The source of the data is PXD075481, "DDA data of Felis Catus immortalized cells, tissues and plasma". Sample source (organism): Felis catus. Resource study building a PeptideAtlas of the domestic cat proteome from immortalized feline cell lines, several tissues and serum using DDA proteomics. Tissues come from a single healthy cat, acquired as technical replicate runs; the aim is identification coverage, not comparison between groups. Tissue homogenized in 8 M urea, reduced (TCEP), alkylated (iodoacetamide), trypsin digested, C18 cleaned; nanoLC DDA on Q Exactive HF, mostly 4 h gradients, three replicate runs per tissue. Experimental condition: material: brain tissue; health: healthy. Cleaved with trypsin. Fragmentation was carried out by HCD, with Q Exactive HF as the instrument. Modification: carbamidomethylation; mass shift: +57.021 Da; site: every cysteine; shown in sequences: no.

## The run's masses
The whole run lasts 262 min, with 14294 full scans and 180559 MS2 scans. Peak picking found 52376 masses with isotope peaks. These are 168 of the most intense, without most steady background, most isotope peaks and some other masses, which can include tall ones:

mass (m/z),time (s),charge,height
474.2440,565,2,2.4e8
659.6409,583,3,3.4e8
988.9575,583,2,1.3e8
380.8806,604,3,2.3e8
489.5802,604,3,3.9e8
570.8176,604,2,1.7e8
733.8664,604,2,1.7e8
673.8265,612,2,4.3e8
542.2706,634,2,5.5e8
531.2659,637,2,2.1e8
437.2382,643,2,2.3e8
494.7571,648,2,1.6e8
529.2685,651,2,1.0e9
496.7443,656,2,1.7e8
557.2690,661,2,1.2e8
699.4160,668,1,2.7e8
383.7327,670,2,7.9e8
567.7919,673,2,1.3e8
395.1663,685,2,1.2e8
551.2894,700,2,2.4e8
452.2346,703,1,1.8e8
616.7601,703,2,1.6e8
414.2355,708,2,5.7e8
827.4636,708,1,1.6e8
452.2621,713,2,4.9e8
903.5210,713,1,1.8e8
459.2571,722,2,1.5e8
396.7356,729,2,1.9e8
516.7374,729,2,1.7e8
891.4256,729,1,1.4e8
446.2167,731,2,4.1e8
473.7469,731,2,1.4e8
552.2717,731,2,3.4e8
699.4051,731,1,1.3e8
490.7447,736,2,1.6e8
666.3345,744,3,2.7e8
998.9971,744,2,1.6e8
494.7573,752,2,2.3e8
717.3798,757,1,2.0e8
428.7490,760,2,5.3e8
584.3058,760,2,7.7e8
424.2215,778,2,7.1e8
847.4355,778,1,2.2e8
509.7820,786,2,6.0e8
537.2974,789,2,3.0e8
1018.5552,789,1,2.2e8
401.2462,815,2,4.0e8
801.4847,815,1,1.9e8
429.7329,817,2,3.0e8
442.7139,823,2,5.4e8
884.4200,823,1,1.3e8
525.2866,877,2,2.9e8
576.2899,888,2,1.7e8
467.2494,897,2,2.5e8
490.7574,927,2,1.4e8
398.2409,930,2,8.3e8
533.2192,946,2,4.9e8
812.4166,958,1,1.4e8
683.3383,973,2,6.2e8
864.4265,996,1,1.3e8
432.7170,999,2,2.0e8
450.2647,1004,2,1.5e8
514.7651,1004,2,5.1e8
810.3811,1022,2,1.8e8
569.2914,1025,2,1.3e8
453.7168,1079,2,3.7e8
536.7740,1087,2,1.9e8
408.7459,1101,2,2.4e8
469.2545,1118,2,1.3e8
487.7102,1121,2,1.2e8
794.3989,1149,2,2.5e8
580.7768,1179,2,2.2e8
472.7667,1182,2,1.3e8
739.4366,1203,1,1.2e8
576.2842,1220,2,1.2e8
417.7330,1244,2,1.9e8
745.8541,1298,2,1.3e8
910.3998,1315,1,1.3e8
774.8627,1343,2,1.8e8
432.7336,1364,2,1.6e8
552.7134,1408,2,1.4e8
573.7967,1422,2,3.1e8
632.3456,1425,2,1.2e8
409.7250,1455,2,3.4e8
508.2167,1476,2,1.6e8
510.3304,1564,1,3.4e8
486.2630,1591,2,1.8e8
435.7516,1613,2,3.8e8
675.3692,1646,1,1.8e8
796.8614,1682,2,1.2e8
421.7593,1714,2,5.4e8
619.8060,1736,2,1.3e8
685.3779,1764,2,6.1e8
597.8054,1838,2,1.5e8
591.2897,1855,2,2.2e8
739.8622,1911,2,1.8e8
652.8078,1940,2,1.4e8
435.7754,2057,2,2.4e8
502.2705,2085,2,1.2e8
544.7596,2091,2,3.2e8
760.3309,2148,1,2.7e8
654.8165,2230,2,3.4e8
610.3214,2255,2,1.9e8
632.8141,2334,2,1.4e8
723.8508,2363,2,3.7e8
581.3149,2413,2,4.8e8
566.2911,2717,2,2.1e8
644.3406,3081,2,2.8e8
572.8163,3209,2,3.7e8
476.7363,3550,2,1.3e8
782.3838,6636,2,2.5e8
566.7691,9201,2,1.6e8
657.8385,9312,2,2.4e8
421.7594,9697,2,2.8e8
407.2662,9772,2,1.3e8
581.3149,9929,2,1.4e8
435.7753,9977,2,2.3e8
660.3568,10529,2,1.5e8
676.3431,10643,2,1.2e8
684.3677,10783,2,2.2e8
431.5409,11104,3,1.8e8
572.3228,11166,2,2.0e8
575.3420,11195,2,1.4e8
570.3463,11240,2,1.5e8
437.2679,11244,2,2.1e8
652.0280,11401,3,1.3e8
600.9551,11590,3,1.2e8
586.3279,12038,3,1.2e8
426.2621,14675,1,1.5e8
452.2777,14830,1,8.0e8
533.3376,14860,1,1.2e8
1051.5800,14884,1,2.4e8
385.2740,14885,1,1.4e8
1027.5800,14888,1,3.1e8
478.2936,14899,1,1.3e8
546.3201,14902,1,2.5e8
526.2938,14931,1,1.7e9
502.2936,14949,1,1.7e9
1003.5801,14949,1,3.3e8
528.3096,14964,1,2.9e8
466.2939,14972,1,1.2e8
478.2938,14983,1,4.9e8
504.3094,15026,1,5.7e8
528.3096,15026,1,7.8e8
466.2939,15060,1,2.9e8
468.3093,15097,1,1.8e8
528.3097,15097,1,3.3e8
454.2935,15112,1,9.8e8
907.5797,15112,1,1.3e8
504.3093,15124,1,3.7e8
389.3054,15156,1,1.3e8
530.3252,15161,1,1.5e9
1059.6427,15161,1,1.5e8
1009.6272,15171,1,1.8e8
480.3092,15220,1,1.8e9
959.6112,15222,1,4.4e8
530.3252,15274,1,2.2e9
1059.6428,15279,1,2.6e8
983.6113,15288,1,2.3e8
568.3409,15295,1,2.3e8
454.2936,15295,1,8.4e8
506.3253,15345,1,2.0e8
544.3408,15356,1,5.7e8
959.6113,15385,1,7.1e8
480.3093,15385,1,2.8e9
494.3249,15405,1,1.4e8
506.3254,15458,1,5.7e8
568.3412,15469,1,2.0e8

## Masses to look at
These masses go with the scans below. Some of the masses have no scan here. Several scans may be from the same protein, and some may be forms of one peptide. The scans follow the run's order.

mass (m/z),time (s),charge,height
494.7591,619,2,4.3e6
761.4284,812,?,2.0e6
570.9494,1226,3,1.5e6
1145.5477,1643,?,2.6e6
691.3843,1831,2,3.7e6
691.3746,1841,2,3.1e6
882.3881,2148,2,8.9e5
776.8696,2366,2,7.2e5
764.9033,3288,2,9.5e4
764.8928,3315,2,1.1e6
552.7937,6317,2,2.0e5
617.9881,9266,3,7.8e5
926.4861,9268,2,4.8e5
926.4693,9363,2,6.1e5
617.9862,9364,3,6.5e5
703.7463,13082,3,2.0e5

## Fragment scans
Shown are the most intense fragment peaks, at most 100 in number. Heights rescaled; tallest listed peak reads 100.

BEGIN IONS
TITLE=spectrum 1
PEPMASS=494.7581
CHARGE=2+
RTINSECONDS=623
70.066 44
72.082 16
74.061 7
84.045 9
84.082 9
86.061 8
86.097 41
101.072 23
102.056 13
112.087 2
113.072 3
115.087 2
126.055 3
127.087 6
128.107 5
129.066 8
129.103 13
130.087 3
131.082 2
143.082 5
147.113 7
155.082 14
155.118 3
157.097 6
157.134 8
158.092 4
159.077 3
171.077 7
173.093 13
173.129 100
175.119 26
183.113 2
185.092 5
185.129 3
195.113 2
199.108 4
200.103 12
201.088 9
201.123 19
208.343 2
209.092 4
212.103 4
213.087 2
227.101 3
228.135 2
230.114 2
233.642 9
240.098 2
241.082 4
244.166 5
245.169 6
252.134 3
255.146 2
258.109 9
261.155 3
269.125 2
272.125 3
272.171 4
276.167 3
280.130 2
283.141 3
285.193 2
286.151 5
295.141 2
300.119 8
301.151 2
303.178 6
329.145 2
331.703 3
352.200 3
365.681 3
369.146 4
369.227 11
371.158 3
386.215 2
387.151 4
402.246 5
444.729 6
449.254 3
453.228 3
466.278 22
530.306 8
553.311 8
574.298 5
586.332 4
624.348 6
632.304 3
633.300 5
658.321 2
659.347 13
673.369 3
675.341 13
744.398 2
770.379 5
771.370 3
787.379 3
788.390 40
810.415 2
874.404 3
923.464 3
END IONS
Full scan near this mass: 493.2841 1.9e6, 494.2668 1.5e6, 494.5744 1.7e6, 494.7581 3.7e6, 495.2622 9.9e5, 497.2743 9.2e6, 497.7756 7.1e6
Ranked matches:
1. TVEEQVQR - 0.99
Annotation: 175.119: y1+; 303.178: y2+; 402.246: y3+; 530.306: y4+; 659.347: y5+; 788.390: y6+; 201.123: b2+; 158.092: y1-NH3+; 286.151: y2-NH3+; 770.379: y6-H2O+; 771.370: y6-NH3+; 183.113: b2-H2O+; 74.061: a1+; 173.129: a2+; 387.151: int(EEQ); 72.082: imm V; 84.045: imm E-H2O; 101.072: imm Q; 102.056: imm E; 112.087: imm R-NH3

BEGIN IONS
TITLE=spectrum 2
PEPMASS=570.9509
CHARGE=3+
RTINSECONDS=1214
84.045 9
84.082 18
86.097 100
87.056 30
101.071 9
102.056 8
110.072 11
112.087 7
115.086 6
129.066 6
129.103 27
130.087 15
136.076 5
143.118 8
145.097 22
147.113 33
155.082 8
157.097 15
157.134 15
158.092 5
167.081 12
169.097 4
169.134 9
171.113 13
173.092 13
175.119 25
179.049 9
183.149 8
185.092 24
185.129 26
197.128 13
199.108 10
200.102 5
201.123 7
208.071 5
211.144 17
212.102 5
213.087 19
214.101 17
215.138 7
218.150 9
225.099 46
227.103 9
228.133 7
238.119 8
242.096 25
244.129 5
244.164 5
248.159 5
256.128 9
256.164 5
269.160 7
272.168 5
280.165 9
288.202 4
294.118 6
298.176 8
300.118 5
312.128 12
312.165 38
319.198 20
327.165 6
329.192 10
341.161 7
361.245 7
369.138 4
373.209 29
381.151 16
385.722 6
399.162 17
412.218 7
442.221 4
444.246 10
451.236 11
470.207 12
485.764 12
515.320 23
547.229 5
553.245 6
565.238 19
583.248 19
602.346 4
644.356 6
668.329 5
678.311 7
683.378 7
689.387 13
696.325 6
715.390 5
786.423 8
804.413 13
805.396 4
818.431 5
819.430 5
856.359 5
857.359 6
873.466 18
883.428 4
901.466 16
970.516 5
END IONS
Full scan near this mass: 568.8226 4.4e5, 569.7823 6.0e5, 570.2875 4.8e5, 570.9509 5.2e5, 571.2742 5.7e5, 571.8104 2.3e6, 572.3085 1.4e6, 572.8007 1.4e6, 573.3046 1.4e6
Ranked matches:
1. SHSSPSLNPDSSPVTAK - 0.99
Annotation: 147.113: y1+; 218.150: y2+; 319.198: y3+; 515.320: y5+; 602.346: y6+; 689.387: y7+; 804.413: y8+; 901.466: y9+; 451.236: y9++; 225.099: b2+; 312.128: b3+; 399.162: b4+; 583.248: b6+; 696.325: b7+; 129.103: y1-H2O+; 130.087: y1-NH3+; 201.123: y2-NH3+; 294.118: b3-H2O+; 381.151: b4-H2O+; 565.238: b6-H2O+; 678.311: b7-H2O+; 280.165: int(PSL-H2O); 298.176: int(PSL); 300.118: int(PDS); 412.218: int(PSLN); 84.082: imm K-NH3; 86.097: imm L/I; 87.056: imm N; 110.072: imm H
Probably mixed in: TAPSAASLAPEK [z=2] - 173.092: b2+; 373.209: y3+; 444.246: y4+; 873.466: y9+; 970.516: y10+

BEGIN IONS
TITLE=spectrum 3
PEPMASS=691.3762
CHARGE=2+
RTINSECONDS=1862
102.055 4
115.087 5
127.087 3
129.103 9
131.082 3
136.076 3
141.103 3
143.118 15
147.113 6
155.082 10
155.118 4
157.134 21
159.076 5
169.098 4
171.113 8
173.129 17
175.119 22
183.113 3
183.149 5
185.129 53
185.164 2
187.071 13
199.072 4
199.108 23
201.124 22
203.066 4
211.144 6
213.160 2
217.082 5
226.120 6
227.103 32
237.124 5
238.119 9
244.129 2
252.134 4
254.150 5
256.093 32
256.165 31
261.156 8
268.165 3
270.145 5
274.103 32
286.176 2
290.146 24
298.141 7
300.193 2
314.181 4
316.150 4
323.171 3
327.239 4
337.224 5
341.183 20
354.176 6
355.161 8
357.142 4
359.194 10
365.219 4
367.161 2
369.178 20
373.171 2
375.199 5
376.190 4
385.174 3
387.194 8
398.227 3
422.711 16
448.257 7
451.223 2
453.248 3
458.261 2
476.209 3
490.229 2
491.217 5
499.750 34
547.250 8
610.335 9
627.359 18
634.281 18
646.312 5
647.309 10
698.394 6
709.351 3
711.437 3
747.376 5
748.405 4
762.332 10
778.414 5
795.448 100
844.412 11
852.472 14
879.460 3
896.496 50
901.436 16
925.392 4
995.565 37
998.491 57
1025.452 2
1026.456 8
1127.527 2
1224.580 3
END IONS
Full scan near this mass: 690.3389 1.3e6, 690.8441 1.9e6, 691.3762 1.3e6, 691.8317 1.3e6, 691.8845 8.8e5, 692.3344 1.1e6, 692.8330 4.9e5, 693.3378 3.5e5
Ranked matches:
1. ADSIVTPAPQQVR - 0.99
Annotation: 175.119: y1+; 627.359: y5+; 698.394: y6+; 795.448: y7+; 398.227: y7++; 896.496: y8+; 995.565: y9+; 187.071: b2+; 274.103: b3+; 610.335: y5-NH3+; 778.414: y7-NH3+; 256.093: b3-H2O+; 369.178: b4-H2O+; 159.076: a2+; 252.134: int(TPA-H2O); 270.145: int(TPA); 298.141: int(DSI-H2O); 300.193: int(SIV); 316.150: int(DSI); 354.176: int(PQQ); 453.248: int(PQQV)
Probably mixed in: GTPEPGPLSAADDR [z=2] - 290.146: y2+; 385.174: b4+; 476.209: y4+; 547.250: y5+; 634.281: y6+; 844.412: y8+; 901.436: y9+; 998.491: y10+; 1127.527: y11+; 1224.580: y12+

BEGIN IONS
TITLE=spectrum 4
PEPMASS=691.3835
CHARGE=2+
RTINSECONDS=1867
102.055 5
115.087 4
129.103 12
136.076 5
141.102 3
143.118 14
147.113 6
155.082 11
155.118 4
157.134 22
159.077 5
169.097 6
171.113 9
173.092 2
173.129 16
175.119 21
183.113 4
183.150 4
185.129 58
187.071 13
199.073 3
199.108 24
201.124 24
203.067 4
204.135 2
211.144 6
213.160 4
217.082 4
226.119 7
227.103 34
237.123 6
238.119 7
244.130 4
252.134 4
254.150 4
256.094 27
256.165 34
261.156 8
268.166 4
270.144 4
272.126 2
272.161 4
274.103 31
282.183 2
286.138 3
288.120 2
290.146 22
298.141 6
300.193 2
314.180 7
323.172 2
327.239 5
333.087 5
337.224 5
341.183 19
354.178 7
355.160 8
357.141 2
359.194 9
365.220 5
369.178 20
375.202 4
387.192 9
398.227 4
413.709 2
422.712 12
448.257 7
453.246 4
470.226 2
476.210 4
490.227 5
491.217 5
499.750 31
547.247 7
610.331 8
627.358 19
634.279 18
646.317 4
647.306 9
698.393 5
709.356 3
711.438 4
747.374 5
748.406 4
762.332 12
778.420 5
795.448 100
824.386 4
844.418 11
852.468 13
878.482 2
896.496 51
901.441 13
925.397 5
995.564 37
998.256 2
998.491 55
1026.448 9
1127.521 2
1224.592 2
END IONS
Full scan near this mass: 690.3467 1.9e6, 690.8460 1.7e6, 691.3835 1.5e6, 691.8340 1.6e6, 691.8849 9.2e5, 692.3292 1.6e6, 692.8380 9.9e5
Same precursor as scan 3 and at about the same time. Shared peaks include that scan's b3+, y1+, y5+, y6+, y7+, y7++, y8+ and y9+.
Ranked matches:
1. ADSIVTPAPQQVR - 0.99
Annotation: 175.119: y1+; 627.358: y5+; 698.393: y6+; 795.448: y7+; 398.227: y7++; 896.496: y8+; 995.564: y9+; 187.071: b2+; 274.103: b3+; 387.192: b4+; 610.331: y5-NH3+; 778.420: y7-NH3+; 878.482: y8-H2O+; 256.094: b3-H2O+; 369.178: b4-H2O+; 159.077: a2+; 359.194: a4+; 252.134: int(TPA-H2O); 270.144: int(TPA); 282.183: int(SIV-H2O); 300.193: int(SIV); 354.178: int(PQQ); 453.246: int(PQQV)
Probably mixed in: GTPEPGPLSAADDR [z=2] - 290.146: y2+; 476.210: y4+; 547.247: y5+; 634.279: y6+; 844.418: y8+; 901.441: y9+; 998.491: y10+; 1224.592: y12+

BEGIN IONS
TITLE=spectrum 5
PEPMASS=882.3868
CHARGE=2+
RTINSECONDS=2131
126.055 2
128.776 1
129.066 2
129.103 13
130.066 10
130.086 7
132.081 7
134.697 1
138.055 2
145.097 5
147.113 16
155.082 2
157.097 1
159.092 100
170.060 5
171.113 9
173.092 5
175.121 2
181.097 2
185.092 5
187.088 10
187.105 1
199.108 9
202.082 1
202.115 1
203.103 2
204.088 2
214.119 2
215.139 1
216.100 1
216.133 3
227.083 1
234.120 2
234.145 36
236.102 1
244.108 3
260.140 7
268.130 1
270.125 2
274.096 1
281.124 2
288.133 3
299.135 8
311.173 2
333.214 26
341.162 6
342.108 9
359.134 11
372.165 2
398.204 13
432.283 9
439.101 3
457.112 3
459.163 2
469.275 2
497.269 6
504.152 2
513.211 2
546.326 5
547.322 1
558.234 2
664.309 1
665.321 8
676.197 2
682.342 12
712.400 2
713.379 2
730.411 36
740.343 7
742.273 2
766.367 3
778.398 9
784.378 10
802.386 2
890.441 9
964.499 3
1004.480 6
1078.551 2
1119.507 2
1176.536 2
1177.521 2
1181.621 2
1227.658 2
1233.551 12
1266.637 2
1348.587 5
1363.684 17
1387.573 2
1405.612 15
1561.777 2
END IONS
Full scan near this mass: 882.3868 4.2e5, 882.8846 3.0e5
Ranked matches:
1. ATWGDGGDNCPSNVVSK - 0.99
Annotation: 147.113: y1+; 234.145: y2+; 333.214: y3+; 432.283: y4+; 546.326: y5+; 730.411: y7+; 890.441: y8+; 1004.480: y9+; 1119.507: y10+; 1176.536: y11+; 1233.551: y12+; 1348.587: y13+; 1405.612: y14+; 173.092: b2+; 129.103: y1-H2O+; 130.086: y1-NH3+; 216.133: y2-H2O+; 712.400: y7-H2O+; 713.379: y7-NH3+; 155.082: b2-H2O+; 341.162: b3-H2O+; 513.211: b5-H2O+; 742.273: b8-H2O+; 145.097: a2+; 157.097: int(PS-CO); 185.092: int(PS); 202.082: int(SN); 214.119: int(NV); 244.108: int(WG); 260.140: int(TW-CO); 270.125: int(TW-H2O); 281.124: int(PSN-H2O); 288.133: int(TW); 299.135: int(PSN); 359.134: int(WGD); 398.204: int(PSNV); 459.163: int(NCPS); 497.269: int(PSNVV); 159.092: imm W

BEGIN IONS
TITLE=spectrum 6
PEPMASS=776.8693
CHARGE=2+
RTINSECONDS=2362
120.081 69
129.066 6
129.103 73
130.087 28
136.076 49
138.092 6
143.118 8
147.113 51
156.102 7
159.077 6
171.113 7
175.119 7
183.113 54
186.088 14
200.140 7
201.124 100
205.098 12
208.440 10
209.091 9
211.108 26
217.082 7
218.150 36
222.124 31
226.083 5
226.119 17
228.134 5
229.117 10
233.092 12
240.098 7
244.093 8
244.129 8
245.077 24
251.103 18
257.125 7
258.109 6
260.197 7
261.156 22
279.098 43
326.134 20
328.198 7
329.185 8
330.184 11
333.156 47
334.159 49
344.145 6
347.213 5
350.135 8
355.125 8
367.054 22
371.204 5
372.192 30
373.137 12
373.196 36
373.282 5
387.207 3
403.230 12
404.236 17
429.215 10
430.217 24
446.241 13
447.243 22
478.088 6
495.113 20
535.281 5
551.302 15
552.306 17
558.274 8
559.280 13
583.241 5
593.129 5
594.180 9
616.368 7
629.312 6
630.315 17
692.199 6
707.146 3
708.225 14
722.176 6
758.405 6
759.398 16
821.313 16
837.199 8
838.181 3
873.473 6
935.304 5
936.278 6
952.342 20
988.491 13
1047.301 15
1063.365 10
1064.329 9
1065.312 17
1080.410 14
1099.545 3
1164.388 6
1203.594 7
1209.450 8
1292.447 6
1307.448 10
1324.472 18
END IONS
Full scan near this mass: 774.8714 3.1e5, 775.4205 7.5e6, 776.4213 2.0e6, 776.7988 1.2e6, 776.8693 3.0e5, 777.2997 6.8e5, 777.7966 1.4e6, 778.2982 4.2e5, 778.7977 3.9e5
Ranked matches:
1. YDASQDEQNELLK - 0.99
Annotation: 147.113: y1+; 260.197: y2+; 373.282: y3+; 616.368: y5+; 873.473: y7+; 988.491: y8+; 1203.594: y10+; 279.098: b2+; 350.135: b3+; 129.103: y1-H2O+; 130.087: y1-NH3+; 251.103: a2+; 136.076: imm Y

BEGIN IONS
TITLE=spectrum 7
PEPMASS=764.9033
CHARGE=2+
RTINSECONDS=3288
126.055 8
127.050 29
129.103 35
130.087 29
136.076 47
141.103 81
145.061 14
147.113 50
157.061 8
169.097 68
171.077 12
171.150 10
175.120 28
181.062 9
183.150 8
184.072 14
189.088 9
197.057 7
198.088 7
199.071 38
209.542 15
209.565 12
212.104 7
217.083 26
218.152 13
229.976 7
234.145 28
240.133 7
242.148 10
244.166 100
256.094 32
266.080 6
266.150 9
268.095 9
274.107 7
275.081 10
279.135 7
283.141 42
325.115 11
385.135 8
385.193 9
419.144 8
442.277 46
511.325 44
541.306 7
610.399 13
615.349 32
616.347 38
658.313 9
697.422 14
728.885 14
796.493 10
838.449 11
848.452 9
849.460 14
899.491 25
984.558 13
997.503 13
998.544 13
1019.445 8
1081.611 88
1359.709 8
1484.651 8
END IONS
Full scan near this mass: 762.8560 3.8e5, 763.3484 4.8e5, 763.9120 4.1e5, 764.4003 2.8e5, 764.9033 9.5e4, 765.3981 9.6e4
Ranked matches:
1. GSESSPGMVSVGPIPK - 0.90
Annotation: 147.113: y1+; 244.166: y2+; 511.325: y5+; 610.399: y6+; 697.422: y7+; 796.493: y8+; 984.558: y10+; 1081.611: y11+; 541.306: y11++; 145.061: b2+; 274.107: b3+; 129.103: y1-H2O+; 130.087: y1-NH3+; 127.050: b2-H2O+; 256.094: b3-H2O+; 385.193: int(PGMV)

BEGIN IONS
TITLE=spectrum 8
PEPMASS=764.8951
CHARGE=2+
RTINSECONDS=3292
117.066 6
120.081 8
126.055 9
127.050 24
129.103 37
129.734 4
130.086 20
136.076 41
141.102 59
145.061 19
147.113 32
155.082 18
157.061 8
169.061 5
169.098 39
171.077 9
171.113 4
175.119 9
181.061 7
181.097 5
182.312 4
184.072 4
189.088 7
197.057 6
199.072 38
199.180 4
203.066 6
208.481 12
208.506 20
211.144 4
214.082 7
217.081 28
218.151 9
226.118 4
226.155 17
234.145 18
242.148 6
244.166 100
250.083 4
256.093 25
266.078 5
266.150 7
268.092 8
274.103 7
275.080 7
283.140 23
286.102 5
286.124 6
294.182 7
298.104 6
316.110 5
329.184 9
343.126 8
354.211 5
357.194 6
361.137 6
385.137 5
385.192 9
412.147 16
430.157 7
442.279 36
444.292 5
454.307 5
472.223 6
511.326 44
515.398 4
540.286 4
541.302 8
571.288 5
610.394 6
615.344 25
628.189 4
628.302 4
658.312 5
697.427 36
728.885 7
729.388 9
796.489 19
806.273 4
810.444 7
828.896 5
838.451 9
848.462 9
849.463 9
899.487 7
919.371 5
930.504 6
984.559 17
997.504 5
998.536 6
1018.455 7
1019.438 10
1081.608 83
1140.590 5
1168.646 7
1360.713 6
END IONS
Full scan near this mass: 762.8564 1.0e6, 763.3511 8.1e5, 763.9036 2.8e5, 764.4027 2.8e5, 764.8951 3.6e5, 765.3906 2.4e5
Same precursor as scan 7 and at about the same time. Shared peaks include scan 7's y2+, y5+, y6+, y7+, y8+, y10+, y11+ and y11++.
Ranked matches:
1. GSESSPGMVSVGPIPK - 0.99
Annotation: 147.113: y1+; 244.166: y2+; 454.307: y4+; 511.326: y5+; 610.394: y6+; 697.427: y7+; 796.489: y8+; 984.559: y10+; 1081.608: y11+; 541.302: y11++; 1168.646: y12+; 145.061: b2+; 274.103: b3+; 361.137: b4+; 919.371: b10+; 1018.455: b11+; 129.103: y1-H2O+; 130.086: y1-NH3+; 226.155: y2-H2O+; 127.050: b2-H2O+; 256.093: b3-H2O+; 343.126: b4-H2O+; 430.157: b5-H2O+; 117.066: a2+; 286.124: int(PGM); 385.192: int(PGMV); 472.223: int(PGMVS); 571.288: int(PGMVSV)

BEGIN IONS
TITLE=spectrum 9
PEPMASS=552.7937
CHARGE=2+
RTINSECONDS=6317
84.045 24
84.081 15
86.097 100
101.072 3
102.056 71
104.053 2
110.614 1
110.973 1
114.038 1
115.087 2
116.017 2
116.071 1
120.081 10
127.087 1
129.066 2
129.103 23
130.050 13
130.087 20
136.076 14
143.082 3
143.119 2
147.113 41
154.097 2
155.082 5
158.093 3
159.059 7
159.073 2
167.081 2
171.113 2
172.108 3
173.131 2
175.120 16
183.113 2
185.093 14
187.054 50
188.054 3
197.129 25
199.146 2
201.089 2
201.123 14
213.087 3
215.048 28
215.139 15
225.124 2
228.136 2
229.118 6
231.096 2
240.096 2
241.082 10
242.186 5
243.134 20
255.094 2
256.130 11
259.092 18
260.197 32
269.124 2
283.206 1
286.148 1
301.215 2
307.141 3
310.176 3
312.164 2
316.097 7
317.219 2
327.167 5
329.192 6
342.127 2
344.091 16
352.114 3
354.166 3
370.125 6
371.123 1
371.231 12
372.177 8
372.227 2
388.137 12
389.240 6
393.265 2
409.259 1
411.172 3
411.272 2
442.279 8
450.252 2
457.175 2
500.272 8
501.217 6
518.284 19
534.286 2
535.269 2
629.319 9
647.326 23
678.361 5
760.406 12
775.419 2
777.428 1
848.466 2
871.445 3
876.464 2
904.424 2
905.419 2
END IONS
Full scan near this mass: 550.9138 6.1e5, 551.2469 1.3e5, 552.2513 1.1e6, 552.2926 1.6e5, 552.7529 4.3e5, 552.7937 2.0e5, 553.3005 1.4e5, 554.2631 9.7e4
Ranked matches:
1. EELEKLESK - 0.70
Annotation: 147.113: y1+; 259.092: b2+; 372.177: b3+; 501.217: b4+; 629.319: b5+; 871.445: b7+; 129.103: y1-H2O+; 130.087: y1-NH3+; 241.082: b2-H2O+; 354.166: b3-H2O+; 102.056: a1+; 231.096: a2+; 371.231: int(LEK); 500.272: int(ELEK); 84.045: imm E-H2O; 84.081: imm K-NH3; 86.097: imm L/I

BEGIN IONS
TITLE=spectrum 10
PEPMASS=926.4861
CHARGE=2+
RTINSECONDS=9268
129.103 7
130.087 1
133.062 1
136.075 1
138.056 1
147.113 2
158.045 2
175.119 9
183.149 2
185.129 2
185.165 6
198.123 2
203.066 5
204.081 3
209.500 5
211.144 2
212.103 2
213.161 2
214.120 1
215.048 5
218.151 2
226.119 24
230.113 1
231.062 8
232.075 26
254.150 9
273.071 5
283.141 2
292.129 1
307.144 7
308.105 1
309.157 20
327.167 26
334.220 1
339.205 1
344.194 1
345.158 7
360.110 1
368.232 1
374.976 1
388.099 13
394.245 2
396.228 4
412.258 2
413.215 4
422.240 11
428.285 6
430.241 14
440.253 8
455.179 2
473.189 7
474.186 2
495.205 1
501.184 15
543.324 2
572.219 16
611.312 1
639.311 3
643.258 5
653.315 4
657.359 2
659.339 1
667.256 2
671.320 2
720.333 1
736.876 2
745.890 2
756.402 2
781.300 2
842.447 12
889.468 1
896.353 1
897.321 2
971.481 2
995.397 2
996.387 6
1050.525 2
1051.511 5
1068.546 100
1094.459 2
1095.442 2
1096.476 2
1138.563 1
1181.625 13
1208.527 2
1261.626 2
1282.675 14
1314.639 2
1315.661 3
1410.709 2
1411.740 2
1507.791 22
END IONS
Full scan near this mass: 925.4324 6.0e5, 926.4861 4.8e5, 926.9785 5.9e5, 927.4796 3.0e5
Ranked matches:
1. ACLPQTLPEGGANLPSAR - 0.99
Annotation: 175.119: y1+; 430.241: y4+; 543.324: y5+; 657.359: y6+; 842.447: y9+; 971.481: y10+; 1068.546: y11+; 1181.625: y12+; 1282.675: y13+; 1507.791: y15+; 232.075: b2+; 345.158: b3+; 671.320: b6+; 413.215: y4-NH3+; 1050.525: y11-H2O+; 1051.511: y11-NH3+; 745.890: y15-NH3++; 653.315: b6-H2O+; 204.081: a2+; 183.149: int(LP-CO); 198.123: int(PQ-CO); 211.144: int(LP); 212.103: int(QT-H2O); 226.119: int(PQ); 230.113: int(QT); 309.157: int(PQT-H2O); 327.167: int(PQT); 339.205: int(LPQ); 440.253: int(LPQT)

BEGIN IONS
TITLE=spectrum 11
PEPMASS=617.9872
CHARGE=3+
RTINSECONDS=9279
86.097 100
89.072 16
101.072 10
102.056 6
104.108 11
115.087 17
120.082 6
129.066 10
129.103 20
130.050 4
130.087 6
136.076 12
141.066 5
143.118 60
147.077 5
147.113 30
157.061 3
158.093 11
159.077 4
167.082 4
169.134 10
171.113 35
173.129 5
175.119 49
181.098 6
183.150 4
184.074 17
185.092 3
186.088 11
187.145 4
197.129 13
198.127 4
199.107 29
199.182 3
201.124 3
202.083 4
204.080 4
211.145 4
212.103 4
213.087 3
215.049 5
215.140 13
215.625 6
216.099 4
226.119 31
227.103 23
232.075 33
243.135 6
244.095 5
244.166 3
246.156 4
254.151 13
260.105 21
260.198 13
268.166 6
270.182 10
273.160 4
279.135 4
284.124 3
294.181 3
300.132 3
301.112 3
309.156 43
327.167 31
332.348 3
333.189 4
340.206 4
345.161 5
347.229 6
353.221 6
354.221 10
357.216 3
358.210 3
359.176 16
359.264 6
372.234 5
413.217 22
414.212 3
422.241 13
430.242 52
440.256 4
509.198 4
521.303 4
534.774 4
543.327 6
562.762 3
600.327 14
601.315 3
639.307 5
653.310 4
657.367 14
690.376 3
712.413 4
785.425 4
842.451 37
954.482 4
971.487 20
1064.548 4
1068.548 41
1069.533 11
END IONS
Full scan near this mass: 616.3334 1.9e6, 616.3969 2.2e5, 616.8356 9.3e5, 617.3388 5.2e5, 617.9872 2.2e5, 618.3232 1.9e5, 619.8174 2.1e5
The same neutral mass as scan 10, at another charge and at about the same time. Recurring here: scan 10's b3+, y1+, y4+, y5+, y6+, y9+, y10+ and y11+.
Ranked matches:
1. ACLPQTLPEGGANLPSAR - 0.99
Annotation: 175.119: y1+; 246.156: y2+; 333.189: y3+; 430.242: y4+; 215.625: y4++; 543.327: y5+; 657.367: y6+; 785.425: y8+; 842.451: y9+; 971.487: y10+; 1068.548: y11+; 534.774: y11++; 232.075: b2+; 345.161: b3+; 158.093: y1-NH3+; 413.217: y4-NH3+; 653.310: b6-H2O+; 204.080: a2+; 186.088: int(GGA); 244.095: int(EGG); 284.124: int(PEG); 300.132: int(GGAN); 309.156: int(PQT-H2O); 327.167: int(PQT); 86.097: imm L/I; 101.072: imm Q; 102.056: imm E

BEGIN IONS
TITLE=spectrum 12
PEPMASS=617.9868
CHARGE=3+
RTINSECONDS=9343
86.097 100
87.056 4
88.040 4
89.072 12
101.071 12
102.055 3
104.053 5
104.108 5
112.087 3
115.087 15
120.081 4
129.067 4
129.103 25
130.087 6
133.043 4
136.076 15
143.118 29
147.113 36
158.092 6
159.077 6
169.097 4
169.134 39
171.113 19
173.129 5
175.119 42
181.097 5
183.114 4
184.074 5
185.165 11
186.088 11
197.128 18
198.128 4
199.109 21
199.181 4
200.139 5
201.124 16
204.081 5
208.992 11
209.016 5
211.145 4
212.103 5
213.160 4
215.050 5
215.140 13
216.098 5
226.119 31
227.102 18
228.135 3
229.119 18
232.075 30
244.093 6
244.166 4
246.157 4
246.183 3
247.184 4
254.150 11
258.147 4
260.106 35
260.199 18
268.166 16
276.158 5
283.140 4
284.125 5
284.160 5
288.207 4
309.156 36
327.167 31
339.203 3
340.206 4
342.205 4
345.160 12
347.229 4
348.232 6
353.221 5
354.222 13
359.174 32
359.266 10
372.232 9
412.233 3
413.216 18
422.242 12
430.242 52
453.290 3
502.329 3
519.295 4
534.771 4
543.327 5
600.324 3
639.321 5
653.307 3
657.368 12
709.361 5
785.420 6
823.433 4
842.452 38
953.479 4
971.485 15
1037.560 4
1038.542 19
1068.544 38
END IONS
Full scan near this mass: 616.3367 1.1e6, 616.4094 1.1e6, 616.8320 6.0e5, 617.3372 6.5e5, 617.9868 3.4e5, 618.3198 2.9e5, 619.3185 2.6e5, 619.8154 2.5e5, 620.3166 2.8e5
Same precursor as scan 11. Recurring here: that scan's y4+, y5+, y6+, y8+, y9+, y10+, y11+ and y11++.
Ranked matches:
1. ACLPQTLPEGGANLPSAR - 0.99
Annotation: 175.119: y1+; 246.157: y2+; 430.242: y4+; 543.327: y5+; 657.368: y6+; 785.420: y8+; 842.452: y9+; 971.485: y10+; 1068.544: y11+; 534.771: y11++; 232.075: b2+; 345.160: b3+; 158.092: y1-NH3+; 412.233: y4-H2O+; 413.216: y4-NH3+; 953.479: y10-H2O+; 653.307: b6-H2O+; 204.081: a2+; 186.088: int(GGA); 244.093: int(EGG); 284.125: int(PEG); 309.156: int(PQT-H2O); 327.167: int(PQT); 339.203: int(LPQ); 86.097: imm L/I; 87.056: imm N; 101.071: imm Q; 102.055: imm E; 112.087: imm R-NH3; 133.043: imm C(cam)

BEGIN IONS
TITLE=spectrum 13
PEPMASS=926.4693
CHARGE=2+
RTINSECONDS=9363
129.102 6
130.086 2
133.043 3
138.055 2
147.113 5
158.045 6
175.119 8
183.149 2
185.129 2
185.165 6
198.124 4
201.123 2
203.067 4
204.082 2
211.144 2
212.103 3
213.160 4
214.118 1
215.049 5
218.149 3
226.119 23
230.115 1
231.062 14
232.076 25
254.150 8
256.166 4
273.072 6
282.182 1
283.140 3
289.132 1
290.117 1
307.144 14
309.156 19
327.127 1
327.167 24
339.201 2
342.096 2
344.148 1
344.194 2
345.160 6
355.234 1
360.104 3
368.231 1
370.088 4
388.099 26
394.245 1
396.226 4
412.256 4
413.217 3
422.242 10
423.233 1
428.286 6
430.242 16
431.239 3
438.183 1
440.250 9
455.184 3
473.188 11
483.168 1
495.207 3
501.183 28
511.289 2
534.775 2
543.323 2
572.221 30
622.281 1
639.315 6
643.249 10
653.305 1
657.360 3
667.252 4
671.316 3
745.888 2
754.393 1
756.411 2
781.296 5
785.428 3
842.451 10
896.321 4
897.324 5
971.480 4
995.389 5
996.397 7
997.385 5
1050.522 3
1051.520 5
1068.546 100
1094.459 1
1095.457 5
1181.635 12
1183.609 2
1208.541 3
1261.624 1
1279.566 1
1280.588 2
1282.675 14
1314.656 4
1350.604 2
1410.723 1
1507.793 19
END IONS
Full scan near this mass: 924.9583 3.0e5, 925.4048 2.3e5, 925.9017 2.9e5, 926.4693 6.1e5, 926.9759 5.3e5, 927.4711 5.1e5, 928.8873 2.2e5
The same neutral mass as scan 12, in a different charge state and at about the same time. Shared peaks include scan 12's y4+, y5+, y6+, y8+, y9+, y10+, y11+ and y11++.
Ranked matches:
1. ACLPQTLPEGGANLPSAR - 0.99
Annotation: 175.119: y1+; 430.242: y4+; 543.323: y5+; 657.360: y6+; 785.428: y8+; 842.451: y9+; 971.480: y10+; 1068.546: y11+; 534.775: y11++; 1181.635: y12+; 1282.675: y13+; 1410.723: y14+; 1507.793: y15+; 754.393: y15++; 232.076: b2+; 345.160: b3+; 671.316: b6+; 413.217: y4-NH3+; 1050.522: y11-H2O+; 1051.520: y11-NH3+; 745.888: y15-NH3++; 653.305: b6-H2O+; 204.082: a2+; 309.156: int(PQT-H2O); 327.167: int(PQT); 339.201: int(LPQ); 396.226: int(ANLP); 440.250: int(LPQT); 133.043: imm C(cam)

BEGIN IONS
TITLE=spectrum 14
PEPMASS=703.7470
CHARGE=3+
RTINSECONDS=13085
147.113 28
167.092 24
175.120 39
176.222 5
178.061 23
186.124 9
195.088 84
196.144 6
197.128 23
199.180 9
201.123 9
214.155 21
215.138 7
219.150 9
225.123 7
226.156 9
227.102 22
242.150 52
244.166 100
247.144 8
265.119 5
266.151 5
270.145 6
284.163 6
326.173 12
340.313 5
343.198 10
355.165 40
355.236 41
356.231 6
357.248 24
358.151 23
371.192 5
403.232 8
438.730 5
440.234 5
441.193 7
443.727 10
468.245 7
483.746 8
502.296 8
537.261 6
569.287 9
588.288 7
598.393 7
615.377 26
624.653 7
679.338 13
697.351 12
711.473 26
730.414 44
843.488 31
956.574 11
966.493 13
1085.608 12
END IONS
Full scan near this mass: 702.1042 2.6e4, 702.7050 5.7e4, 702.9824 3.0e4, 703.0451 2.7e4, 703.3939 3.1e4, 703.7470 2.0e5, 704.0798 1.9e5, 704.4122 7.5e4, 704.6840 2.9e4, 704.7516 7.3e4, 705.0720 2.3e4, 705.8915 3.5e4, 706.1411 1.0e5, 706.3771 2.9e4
Ranked matches:
1. QLTPEQLSSLSTLLQLLPK - 0.99
Annotation: 147.113: y1+; 244.166: y2+; 357.248: y3+; 598.393: y5+; 711.473: y6+; 242.150: b2+; 343.198: b3+; 569.287: b5+; 697.351: b6+; 226.156: y2-H2O+; 225.123: b2-NH3+; 326.173: b3-NH3+; 679.338: b6-H2O+; 966.493: b9-H2O+; 214.155: a2+; 355.236: int(LLQ); 371.192: int(EQL); 468.245: int(PEQL)

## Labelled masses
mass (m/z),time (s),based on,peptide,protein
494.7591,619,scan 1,TVEEQVQR,PTPRN
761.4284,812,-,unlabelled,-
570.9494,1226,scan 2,SHSSPSLNPDSSPVTAK,PSD3
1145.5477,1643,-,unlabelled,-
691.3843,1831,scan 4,ADSIVTPAPQQVR,MFF
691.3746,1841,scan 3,ADSIVTPAPQQVR,MFF
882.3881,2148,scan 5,ATWGDGGDNCPSNVVSK,SNAP23
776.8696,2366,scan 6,YDASQDEQNELLK,CCDC136
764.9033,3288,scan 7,GSESSPGMVSVGPIPK,PTPRN
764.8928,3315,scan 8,GSESSPGMVSVGPIPK,PTPRN
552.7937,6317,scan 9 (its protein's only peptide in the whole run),EELEKLESK (uncertain),"KIF16B, if the peptide is right (rests on one peptide)"
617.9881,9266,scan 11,ACLPQTLPEGGANLPSAR,MFF
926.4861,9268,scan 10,ACLPQTLPEGGANLPSAR,MFF
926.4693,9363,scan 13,ACLPQTLPEGGANLPSAR,MFF
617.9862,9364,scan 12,ACLPQTLPEGGANLPSAR,MFF
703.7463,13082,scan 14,QLTPEQLSSLSTLLQLLPK,PTPRN

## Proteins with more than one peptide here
- Scans 1, 7, 8 and 14: 3 peptides of Protein tyrosine phosphatase receptor type N (PTPRN, A0ABI7ZVX2). These scans cover residues 222-237, 352-370 and 389-396 of its 980 residues.
- Scans 3, 4, 10, 11, 12 and 13: 2 peptides of Mitochondrial fission factor (MFF, A0ABI7ZZD6). These scans cover residues 170-200 of its 317 residues.